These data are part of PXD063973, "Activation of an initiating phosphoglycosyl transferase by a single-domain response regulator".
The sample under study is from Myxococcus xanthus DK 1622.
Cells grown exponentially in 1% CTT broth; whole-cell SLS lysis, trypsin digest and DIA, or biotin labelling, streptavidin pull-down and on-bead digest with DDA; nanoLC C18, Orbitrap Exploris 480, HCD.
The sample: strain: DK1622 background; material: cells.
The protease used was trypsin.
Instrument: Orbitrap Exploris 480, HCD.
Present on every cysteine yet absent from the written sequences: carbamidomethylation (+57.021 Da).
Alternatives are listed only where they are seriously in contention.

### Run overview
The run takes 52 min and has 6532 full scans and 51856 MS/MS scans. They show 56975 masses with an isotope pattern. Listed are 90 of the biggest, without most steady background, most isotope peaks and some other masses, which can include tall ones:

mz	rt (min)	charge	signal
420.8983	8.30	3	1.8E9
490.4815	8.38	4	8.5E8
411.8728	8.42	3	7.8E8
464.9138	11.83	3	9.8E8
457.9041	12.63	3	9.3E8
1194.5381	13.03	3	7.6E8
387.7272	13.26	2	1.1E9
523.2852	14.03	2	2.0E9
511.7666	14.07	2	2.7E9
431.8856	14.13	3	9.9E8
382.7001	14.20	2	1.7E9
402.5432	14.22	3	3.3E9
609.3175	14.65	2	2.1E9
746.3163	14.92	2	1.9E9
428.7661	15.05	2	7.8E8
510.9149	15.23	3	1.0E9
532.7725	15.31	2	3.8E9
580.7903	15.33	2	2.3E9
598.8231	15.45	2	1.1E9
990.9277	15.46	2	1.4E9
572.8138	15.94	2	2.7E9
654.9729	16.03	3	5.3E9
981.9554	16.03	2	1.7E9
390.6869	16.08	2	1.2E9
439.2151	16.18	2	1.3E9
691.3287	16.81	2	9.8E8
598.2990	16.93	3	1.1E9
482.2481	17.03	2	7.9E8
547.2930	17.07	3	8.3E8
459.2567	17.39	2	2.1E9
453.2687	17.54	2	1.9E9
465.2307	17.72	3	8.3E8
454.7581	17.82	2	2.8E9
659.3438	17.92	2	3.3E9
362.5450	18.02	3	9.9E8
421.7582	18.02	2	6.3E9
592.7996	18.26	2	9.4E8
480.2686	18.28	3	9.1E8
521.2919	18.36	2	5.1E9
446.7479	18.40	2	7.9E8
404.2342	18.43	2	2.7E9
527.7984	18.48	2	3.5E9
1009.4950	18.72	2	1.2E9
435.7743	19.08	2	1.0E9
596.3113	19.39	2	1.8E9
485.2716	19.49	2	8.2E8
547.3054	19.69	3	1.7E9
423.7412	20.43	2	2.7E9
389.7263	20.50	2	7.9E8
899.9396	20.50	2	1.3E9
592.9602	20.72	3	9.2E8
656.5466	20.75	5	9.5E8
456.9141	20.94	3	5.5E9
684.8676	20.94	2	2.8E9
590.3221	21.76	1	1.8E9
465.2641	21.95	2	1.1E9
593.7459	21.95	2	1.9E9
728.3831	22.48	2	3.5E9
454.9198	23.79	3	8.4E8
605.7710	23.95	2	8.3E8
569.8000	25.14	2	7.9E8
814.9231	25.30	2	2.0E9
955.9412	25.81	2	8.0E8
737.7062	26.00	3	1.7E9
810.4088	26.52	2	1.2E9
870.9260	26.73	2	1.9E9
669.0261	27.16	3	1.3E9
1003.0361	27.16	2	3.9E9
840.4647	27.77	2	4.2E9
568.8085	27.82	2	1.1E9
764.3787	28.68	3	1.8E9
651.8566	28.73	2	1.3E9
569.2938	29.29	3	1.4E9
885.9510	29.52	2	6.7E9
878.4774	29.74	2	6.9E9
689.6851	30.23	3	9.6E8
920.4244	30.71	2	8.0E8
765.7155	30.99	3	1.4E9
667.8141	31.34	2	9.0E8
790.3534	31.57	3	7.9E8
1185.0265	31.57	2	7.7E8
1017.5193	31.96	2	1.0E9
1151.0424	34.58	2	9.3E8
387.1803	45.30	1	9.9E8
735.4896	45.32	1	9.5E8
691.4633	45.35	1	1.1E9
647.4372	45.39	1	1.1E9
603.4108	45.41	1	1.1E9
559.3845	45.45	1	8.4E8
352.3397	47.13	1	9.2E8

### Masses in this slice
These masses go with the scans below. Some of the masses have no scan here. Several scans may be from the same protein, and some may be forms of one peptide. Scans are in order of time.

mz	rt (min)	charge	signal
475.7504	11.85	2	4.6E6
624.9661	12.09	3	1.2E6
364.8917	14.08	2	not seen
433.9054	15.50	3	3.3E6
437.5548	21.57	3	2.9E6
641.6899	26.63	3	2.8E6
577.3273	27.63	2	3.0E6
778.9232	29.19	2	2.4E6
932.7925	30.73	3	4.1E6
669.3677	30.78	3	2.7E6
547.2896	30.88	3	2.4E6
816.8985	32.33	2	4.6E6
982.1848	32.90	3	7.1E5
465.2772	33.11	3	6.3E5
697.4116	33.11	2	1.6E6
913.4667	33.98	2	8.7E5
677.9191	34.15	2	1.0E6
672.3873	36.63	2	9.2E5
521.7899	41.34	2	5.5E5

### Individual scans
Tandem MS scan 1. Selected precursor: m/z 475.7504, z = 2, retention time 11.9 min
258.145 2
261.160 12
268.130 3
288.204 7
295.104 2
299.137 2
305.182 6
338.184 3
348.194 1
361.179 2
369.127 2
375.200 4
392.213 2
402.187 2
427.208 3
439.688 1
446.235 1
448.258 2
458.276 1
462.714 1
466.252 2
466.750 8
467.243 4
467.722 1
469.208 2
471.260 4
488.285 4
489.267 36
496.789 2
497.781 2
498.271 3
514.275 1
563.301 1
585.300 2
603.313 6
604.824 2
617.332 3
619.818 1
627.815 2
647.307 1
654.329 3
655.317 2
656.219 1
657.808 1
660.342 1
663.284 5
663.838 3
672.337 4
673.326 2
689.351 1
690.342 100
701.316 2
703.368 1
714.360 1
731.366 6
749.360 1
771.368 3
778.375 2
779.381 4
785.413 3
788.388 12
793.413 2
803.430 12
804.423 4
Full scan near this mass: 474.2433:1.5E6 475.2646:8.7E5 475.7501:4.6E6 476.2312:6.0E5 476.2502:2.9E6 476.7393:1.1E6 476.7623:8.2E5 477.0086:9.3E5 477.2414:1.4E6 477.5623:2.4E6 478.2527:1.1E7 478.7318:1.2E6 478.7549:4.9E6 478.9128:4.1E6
Call: FISNPSTGK (0.99)
Ions assigned: y7 at 690.34; y5 at 489.27; y8 at 803.43; b2 at 261.16; p-H2O(2+) at 466.75; y6 at 603.31; y3 at 305.18; y7-H2O at 672.34; p-NH3(2+) at 467.24; y5-H2O at 471.26; y8-H2O at 785.41; y4 at 392.21; y7-NH3 at 673.33; y6-H2O at 585.30; int. SNP at 299.14; b3 at 348.19

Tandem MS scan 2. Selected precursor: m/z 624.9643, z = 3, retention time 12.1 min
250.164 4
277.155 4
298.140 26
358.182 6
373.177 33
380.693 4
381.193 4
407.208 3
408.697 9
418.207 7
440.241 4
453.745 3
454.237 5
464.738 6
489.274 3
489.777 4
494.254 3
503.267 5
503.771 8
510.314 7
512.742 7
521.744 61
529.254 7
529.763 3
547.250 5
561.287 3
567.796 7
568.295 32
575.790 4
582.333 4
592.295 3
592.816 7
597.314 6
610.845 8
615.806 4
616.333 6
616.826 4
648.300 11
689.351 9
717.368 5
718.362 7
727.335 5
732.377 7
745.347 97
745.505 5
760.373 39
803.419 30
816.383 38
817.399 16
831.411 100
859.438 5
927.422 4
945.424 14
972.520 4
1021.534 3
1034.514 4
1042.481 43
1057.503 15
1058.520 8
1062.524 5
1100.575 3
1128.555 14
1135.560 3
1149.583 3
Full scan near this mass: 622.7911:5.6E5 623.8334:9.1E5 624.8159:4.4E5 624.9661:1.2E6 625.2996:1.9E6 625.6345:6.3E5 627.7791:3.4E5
Call: FREQAGAAPEAPTENER (0.99)
Ions assigned: b8 at 831.41; y6 at 745.35; y9(2+) at 521.74; y9 at 1042.48; b7 at 760.37; y7 at 816.38; y6(2+) at 373.18; a8 at 803.42; int. APE at 298.14; b10 at 1057.50; b11 at 1128.56; y8 at 945.42; y5 at 648.30; y7(2+) at 408.70; b10(2+) at 529.25; a7 at 732.38; y3 at 418.21; y9-H2O(2+) at 512.74; b9(2+) at 464.74; y4 at 547.25; y6-H2O at 727.34; y8-H2O at 927.42; b7(2+) at 380.69; b4 at 561.29; b8-H2O(2+) at 407.21

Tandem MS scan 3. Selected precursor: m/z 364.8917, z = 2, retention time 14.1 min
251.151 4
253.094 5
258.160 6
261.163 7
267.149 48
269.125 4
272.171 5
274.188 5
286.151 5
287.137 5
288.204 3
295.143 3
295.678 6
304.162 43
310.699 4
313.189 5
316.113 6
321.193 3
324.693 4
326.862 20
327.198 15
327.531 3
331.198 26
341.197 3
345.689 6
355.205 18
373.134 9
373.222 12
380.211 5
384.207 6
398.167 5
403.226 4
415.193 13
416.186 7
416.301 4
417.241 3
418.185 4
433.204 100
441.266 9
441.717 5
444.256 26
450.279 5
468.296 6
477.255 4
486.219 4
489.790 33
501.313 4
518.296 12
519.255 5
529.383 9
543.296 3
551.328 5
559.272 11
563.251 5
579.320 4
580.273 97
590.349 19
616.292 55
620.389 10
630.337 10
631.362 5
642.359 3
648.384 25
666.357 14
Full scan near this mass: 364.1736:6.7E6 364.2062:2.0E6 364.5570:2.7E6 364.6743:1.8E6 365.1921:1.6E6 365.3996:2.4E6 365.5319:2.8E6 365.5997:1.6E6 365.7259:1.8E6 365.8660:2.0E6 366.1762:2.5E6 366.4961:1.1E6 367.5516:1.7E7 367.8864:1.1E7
Call: unassigned

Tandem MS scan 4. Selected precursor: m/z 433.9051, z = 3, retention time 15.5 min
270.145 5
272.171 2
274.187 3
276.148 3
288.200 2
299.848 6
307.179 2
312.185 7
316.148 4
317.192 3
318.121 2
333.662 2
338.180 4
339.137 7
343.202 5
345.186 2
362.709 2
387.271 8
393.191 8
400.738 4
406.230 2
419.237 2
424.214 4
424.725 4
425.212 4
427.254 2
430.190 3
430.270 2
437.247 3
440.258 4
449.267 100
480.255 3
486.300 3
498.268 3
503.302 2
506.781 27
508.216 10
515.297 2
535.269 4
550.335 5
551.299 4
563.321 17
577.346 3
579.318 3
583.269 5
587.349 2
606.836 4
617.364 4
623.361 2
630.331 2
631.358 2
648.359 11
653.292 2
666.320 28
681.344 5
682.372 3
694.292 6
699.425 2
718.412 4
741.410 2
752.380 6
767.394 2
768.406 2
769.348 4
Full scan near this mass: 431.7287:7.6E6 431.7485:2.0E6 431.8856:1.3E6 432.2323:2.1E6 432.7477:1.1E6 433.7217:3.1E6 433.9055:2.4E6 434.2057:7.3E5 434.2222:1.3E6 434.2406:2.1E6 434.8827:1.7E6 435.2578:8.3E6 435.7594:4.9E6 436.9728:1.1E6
Call: SSIDPTAISRPR (0.99)
Ions assigned: y8(2+) at 449.27; y9(2+) at 506.78; y10(2+) at 563.32; b6-H2O at 583.27; b3-H2O at 270.15; y7(2+) at 400.74; y11(2+) at 606.84; int. SID at 316.15; y8-H2O(2+) at 440.26; y9-NH3(2+) at 498.27; y2 at 272.17; y6 at 699.43; b8-H2O at 767.39

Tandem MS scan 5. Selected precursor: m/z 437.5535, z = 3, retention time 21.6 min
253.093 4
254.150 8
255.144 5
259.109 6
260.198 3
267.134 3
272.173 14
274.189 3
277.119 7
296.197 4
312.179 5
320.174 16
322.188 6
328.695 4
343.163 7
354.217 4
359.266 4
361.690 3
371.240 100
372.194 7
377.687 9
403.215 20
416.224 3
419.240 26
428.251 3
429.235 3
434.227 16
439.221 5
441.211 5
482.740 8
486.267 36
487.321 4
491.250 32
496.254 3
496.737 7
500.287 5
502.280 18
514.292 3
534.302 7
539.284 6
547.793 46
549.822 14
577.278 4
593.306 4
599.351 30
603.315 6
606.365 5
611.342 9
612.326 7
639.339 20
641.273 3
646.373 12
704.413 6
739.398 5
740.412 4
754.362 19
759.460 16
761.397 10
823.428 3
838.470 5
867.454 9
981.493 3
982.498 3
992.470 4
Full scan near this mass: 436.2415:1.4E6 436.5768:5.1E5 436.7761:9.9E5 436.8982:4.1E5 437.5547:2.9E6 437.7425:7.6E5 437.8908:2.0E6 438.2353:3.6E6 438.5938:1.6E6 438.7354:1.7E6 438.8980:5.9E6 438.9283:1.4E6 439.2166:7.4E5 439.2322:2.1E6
Call: SELNLDHVMPR (0.99)
Ions assigned: y9(2+) at 547.79; y8(2+) at 491.25; y5 at 639.34; y3 at 403.22; y6 at 754.36; y4 at 502.28; y5(2+) at 320.17; y7(2+) at 434.23; y2 at 272.17; y6(2+) at 377.69; y7 at 867.45; y8-NH3(2+) at 482.74; y10(2+) at 612.33; int. NLD at 343.16; b5-H2O at 539.28; y10-H2O(2+) at 603.32; y2-NH3 at 255.14; y8 isotope at 982.50; y8 at 981.49

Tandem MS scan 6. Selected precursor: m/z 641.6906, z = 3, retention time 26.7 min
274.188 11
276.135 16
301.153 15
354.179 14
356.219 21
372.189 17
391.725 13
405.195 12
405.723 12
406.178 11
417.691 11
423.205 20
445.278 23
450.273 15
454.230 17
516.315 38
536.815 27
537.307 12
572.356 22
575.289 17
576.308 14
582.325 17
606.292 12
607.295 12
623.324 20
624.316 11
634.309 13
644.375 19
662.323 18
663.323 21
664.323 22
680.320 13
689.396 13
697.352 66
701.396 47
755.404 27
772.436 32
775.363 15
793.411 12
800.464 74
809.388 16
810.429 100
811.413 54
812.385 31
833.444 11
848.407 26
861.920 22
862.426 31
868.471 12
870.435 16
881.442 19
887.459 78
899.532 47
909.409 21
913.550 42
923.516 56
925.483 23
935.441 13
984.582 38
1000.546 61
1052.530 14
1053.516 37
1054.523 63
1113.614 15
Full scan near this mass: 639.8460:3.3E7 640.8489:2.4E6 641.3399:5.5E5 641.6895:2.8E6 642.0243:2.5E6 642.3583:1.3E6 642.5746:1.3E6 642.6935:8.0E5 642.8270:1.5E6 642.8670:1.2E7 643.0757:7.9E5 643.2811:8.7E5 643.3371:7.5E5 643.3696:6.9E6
Call: DLKPENILLDQQAGGIAK (0.90)
Ions assigned: b7 at 810.43; y9 at 887.46; b6 at 697.35; y10 at 1000.55; b8 at 923.52; y6 at 516.32; y8 at 772.44; y8-NH3 at 755.40; y5 at 445.28; y7 at 644.38; int. PENI at 454.23; y9-NH3 at 870.44; b6-NH3 at 680.32; b7(2+) at 405.72; b7-NH3 at 793.41

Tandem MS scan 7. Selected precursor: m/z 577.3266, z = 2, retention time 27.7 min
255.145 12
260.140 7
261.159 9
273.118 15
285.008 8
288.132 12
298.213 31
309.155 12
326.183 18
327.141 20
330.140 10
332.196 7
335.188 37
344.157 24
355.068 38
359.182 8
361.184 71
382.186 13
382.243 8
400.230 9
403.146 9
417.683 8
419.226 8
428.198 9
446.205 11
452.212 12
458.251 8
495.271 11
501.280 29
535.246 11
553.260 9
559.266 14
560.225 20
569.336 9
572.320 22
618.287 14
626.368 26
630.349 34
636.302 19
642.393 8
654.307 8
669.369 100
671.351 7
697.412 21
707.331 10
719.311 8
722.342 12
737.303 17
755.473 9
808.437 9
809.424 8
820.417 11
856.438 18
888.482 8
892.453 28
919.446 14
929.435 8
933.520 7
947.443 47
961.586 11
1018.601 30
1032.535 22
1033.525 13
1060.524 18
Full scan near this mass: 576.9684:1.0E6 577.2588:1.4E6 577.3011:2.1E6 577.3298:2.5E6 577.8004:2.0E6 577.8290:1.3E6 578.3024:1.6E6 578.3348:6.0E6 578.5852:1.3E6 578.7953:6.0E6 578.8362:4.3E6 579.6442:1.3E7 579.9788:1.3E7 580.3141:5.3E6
Call: VVVPEPGATTAL (0.60)
Ions assigned: y7 at 630.35; b3 at 298.21; y9 at 856.44; b10-H2O at 933.52

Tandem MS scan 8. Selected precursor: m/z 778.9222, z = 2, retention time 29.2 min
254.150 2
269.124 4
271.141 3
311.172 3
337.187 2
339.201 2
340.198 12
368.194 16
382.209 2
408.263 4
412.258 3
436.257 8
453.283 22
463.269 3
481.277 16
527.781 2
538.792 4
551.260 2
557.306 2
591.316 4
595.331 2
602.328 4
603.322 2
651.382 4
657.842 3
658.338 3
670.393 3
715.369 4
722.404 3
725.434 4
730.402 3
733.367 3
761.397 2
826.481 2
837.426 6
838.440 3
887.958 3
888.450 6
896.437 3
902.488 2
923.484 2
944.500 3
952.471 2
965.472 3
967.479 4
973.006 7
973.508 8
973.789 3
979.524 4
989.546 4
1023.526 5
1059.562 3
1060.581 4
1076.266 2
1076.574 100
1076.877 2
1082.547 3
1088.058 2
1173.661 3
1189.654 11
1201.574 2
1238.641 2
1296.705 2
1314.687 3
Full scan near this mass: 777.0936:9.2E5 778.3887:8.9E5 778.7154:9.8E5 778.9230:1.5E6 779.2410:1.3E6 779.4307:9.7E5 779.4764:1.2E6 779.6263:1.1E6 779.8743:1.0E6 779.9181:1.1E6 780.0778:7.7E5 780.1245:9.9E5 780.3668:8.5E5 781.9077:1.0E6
Call: GGGPVLPGTAYVELAR (0.90)
Ions assigned: y10 at 1076.57; a6 at 453.28; b5 at 368.19; b6 at 481.28; a5 at 340.20; y11 at 1189.65; y9 at 979.52; y10(2+) at 538.79; b4 at 269.12; b6-H2O at 463.27; int. GGPV at 311.17; y10-NH3 at 1059.56; y11(2+) at 595.33; int. GPV at 254.15
Probable second peptide in the scan: AQALLAYTPGIPVSR (2+), giving b3 at 271.14; y7 at 725.43; y8 at 826.48; y9 at 989.55; y10 at 1060.58; y11 at 1173.66

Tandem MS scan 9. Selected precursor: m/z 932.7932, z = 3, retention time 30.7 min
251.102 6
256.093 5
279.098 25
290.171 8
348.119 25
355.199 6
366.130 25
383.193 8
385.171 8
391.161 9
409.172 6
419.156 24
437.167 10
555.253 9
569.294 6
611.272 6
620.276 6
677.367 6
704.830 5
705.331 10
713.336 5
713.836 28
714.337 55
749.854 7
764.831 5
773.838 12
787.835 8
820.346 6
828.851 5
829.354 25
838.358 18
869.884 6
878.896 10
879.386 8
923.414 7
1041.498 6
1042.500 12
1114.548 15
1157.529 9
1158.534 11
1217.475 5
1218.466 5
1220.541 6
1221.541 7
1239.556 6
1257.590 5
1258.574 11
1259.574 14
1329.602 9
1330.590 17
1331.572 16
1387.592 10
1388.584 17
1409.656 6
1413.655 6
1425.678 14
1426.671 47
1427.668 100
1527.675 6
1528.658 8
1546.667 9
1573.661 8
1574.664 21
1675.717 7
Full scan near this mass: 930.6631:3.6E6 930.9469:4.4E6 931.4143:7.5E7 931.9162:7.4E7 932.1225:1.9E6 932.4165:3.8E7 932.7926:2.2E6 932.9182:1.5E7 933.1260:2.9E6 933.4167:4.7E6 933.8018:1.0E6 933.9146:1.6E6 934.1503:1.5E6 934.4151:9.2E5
Call: VSPEGVPYVIDINPNCDLHPSAGFAK (0.60)
Ions assigned: y20(2+) at 1114.55; y13 at 1413.66; y16-NH3(2+) at 869.88; b6 at 569.29; y7 at 677.37; y14 at 1527.68

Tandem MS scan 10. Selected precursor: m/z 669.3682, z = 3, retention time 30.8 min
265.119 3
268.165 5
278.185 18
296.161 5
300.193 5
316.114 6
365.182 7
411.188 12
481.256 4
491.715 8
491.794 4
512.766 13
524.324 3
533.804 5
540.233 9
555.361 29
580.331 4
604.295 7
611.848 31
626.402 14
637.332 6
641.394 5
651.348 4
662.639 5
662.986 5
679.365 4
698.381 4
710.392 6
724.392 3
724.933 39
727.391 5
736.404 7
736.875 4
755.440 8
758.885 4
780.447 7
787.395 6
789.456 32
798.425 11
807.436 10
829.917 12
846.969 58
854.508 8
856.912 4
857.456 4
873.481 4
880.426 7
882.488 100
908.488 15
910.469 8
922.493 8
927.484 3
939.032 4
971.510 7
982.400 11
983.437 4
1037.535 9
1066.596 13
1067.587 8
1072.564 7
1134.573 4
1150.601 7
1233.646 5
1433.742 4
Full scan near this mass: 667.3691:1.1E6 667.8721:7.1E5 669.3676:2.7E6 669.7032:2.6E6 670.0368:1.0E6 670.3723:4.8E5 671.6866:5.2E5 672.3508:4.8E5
Call: ELADELLRPDVEAPVALR (0.99)
Ions assigned: y16(2+) at 882.49; y15(2+) at 846.97; y13(2+) at 724.93; y14(2+) at 789.46; y11(2+) at 611.85; y5 at 555.36; y5(2+) at 278.19; y6 at 626.40; y10 at 1066.60; b4-H2O at 411.19; b5-H2O at 540.23; y7 at 755.44; b8-H2O at 922.49; y8 at 854.51; y14-H2O(2+) at 780.45; int. ADE at 316.11; b3-H2O at 296.16; b11-H2O at 1233.65; y10(2+) at 533.80; int. APV at 268.17; y16-H2O(2+) at 873.48; b10-H2O at 1134.57; b13-H2O at 1433.74; y17(2+) at 939.03

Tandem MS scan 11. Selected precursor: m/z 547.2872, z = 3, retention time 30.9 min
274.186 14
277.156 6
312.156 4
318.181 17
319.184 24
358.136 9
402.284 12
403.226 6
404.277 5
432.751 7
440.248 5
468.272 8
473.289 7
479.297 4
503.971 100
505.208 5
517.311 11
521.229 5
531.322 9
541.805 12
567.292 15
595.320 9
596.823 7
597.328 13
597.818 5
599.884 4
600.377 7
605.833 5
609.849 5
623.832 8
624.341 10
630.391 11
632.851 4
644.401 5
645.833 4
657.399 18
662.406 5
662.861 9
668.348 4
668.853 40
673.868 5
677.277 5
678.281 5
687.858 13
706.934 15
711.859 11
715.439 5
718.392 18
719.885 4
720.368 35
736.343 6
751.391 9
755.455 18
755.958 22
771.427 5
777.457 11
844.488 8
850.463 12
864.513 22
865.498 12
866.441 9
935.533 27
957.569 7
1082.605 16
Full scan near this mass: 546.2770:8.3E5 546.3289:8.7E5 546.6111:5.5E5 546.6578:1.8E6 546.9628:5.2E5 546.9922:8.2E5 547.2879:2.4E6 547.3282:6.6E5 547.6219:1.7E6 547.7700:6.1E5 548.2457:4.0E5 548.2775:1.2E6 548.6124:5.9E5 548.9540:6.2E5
Call: no peptide assigned

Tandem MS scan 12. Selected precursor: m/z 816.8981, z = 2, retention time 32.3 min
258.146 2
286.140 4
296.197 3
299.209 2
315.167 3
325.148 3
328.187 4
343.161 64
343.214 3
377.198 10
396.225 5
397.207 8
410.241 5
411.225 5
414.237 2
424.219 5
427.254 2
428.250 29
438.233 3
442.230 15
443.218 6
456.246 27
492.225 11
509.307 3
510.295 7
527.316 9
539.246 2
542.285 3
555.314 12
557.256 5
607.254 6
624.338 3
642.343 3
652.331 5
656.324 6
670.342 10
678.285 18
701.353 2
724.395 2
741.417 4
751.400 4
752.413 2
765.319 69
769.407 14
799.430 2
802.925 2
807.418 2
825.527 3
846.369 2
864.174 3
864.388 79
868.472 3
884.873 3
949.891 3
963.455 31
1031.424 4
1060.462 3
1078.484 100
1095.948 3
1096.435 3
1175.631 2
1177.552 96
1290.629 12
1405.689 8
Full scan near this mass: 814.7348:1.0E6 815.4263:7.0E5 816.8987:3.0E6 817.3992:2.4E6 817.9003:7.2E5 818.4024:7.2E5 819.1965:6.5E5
Call: GGLDIVDVVSADDMAR (0.99)
Ions assigned: y10 at 1078.48; y11 at 1177.55; y8 at 864.39; y7 at 765.32; b4 at 343.16; y9 at 963.46; a5 at 428.25; b5 at 456.25; y6 at 678.29; b8 at 769.41; b6 at 555.31; y12 at 1290.63; y4 at 492.23; y3 at 377.20; b7 at 670.34; a6 at 527.32; y5 at 607.25; b7-H2O at 652.33; int. GLD at 286.14; b8-H2O at 751.40; a8 at 741.42; int. DIV at 328.19; b5-H2O at 438.23; y10-H2O at 1060.46; a7 at 642.34; b4-H2O at 325.15; a4 at 315.17; b9 at 868.47; y8-H2O at 846.37; int. VSA at 258.15; int. IVDV at 427.25

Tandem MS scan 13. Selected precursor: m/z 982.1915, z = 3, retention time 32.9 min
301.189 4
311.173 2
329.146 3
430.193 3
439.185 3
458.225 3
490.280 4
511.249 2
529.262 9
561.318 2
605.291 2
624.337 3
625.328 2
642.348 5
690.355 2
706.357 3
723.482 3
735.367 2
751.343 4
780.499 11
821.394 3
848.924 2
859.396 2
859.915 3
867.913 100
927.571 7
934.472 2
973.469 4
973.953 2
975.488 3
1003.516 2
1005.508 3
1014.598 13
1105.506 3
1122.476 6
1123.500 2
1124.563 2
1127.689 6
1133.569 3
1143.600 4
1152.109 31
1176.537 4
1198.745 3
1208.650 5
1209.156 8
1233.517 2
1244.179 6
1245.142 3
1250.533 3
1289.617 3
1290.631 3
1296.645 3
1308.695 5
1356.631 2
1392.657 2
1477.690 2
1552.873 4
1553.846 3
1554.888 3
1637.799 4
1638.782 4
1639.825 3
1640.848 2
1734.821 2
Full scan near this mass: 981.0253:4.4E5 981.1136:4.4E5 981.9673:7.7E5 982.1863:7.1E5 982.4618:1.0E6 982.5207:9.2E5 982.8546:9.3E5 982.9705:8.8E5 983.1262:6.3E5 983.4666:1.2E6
Call: VTQEALPAEGHATSPEQALSFGPLLVGPK (0.90)
Ions assigned: y23(2+) at 1152.11; y10 at 1014.60; y8 at 780.50; b5 at 529.26; y24(2+) isotope at 1209.16; y9 at 927.57; y25(2+) at 1244.18; y11 at 1127.69; y26(2+) at 1308.70; b6 at 642.35; y24(2+) at 1208.65; y23-NH3(2+) at 1143.60; y3 at 301.19; y15 at 1552.87; int. QEA at 329.15; int. TQEA at 430.19; y7 at 723.48; b6-H2O at 624.34; b11 at 1133.57; b4 at 458.23; b5-H2O at 511.25; b3-H2O at 311.17; b14 at 1392.66; b6-NH3 at 625.33

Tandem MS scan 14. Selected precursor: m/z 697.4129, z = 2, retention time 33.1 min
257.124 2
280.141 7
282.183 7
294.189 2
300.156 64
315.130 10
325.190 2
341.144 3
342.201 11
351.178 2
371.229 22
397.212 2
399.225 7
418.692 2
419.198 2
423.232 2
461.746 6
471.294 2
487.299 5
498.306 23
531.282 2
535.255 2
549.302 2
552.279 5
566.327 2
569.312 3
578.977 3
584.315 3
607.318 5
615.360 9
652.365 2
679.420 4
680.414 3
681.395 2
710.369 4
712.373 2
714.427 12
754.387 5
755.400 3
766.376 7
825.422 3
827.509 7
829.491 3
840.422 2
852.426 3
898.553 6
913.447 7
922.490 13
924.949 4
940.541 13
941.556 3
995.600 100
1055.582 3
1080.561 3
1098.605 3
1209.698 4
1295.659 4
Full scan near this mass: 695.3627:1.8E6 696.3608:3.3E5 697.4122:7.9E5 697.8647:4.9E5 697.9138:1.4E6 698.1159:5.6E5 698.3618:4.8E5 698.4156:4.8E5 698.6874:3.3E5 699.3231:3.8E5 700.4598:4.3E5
Call: LADVPAIVQAVAAR (0.99)
Ions assigned: y10 at 995.60; b3 at 300.16; y10(2+) at 498.31; a4 at 371.23; y7 at 714.43; y6 at 615.36; int. PAI at 282.18; b4 at 399.23; y8 at 827.51; y9 at 898.55; y5 at 487.30; y12 at 1209.70; b6-H2O at 549.30

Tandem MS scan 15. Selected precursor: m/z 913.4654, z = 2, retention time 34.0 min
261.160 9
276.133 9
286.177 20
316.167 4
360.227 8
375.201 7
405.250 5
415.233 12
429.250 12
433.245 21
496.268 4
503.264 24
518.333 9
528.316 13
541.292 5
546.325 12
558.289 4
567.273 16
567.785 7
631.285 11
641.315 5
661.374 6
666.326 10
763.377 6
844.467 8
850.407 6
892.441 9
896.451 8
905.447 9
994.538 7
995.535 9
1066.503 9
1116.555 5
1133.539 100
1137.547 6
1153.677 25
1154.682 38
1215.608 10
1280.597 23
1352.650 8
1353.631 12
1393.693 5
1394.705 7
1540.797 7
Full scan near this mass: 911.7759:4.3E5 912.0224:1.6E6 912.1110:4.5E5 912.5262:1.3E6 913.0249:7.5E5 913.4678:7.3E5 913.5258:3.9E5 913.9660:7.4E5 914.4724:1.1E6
Call: SVVFLFPGGGAQYPGMAK (0.90)
Ions assigned: y12 at 1133.54; y5 at 503.26; y13 at 1280.60; b4 at 433.25; b3 at 286.18; y12(2+) at 567.27; b5-H2O at 528.32; b5 at 546.33; b4-H2O at 415.23; y6 at 666.33; int. FL at 261.16; a5 at 518.33; int. VFL at 360.23; y14 isotope at 1394.71; y14 at 1393.69; a4 at 405.25

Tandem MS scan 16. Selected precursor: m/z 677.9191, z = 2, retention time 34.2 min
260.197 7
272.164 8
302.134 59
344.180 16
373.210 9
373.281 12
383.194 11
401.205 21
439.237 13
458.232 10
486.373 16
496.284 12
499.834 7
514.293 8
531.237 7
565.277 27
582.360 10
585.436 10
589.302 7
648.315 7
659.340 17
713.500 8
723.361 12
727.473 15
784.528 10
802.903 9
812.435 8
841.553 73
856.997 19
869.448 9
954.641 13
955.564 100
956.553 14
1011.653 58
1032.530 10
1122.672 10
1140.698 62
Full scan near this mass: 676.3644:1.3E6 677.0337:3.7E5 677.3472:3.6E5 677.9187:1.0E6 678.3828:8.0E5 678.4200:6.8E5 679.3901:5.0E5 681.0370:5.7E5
Call: TLEGLGAQVLLLK (0.99)
Ions assigned: y8 at 841.55; y11 at 1140.70; y10 at 1011.65; b4 at 401.21; b3 at 344.18; y4 at 486.37; y9 at 954.64; b5-H2O at 496.28; y3 at 373.28; b4-H2O at 383.19; y7 at 784.53; y5 at 585.44; y11-H2O at 1122.67; a4 at 373.21; y6 at 713.50; b5 at 514.29; y2 at 260.20

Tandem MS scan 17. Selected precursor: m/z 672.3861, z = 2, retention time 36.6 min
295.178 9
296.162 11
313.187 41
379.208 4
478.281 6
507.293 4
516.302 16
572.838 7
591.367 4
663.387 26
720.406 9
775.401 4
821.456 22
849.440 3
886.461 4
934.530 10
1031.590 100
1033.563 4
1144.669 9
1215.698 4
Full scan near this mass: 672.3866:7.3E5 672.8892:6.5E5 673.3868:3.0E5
Call: QALPLTEIVFGR (0.99)
Ions assigned: y9 at 1031.59; b3 at 313.19; p-H2O(2+) at 663.39; y7 at 821.46; y9(2+) at 516.30; b3-NH3 at 296.16; y8 at 934.53; y6 at 720.41; y10 at 1144.67; b3-H2O at 295.18; y10(2+) at 572.84; y4 at 478.28; y3 at 379.21; y11 at 1215.70; y9-H2O(2+) at 507.29; y5 at 591.37

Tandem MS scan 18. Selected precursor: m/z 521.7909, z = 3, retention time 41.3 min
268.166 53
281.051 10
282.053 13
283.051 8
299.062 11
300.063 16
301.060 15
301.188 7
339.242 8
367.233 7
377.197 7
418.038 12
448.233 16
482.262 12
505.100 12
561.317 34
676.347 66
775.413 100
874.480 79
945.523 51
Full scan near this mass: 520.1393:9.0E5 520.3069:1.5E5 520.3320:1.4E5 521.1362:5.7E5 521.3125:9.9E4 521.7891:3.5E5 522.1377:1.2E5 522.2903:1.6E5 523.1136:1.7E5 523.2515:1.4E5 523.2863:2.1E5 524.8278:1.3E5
Call: none found

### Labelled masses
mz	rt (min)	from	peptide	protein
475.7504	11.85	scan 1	FISNPSTGK	coaBC
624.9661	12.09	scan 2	FREQAGAAPEAPTENER	Polyketide/non-ribosomal peptide synthetase (Q1D8K8)
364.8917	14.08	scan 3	unknown	-
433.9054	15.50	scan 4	SSIDPTAISRPR	Serine/threonine protein kinase (Q1DD50)
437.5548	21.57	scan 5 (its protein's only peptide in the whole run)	SELNLDHVMPR	HNH endonuclease domain protein (Q1D728) (rests on one peptide)
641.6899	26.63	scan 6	DLKPENILLDQQAGGIAK	Serine/threonine protein kinase (Q1DD50)
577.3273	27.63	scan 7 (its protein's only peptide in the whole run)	VVVPEPGATTAL (uncertain)	MXAN_1394, if the peptide is right (rests on one peptide)
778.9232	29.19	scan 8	GGGPVLPGTAYVELAR	Polyketide/non-ribosomal peptide synthetase (Q1D8K8)
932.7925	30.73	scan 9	VSPEGVPYVIDINPNCDLHPSAGFAK (uncertain)	D-ala D-ala ligase domain protein (Q1CZT5), if the peptide is right
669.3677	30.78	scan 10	ELADELLRPDVEAPVALR	Polyketide/non-ribosomal peptide synthetase (Q1D8K8)
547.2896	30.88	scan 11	unknown	-
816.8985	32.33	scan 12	GGLDIVDVVSADDMAR	coaBC
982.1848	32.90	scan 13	VTQEALPAEGHATSPEQALSFGPLLVGPK	Polyketide/non-ribosomal peptide synthetase (Q1D8K8)
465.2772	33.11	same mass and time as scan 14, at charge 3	LADVPAIVQAVAAR	coaBC
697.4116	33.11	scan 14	LADVPAIVQAVAAR	coaBC
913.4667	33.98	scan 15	SVVFLFPGGGAQYPGMAK	Polyketide/non-ribosomal peptide synthetase (Q1D8K8)
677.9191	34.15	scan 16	TLEGLGAQVLLLK	Polyketide/non-ribosomal peptide synthetase (Q1D8K8)
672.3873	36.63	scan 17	QALPLTEIVFGR	D-ala D-ala ligase domain protein (Q1CZT5)
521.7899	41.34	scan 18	unknown	-

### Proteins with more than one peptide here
- Scans 1, 12 and 14: 3 peptides of Coenzyme A biosynthesis bifunctional protein CoaBC (coaBC, Q1D455). These scans cover residues 170-183, 210-218 and 247-262 of its 406 residues.
- Scans 2, 8, 10, 13, 15 and 16: 6 peptides of Polyketide/non-ribosomal peptide synthetase (MXAN_2798, Q1D8K8). These scans cover residues 536-553, 921-937, 1051-1079, 1103-1120, 1190-1202 and 1380-1395 of its 2088 residues.
- Scans 4 and 6: 2 peptides of Serine/threonine protein kinase (MXAN_1163, Q1DD50). These scans cover residues 2-13 and 143-160 of its 612 residues.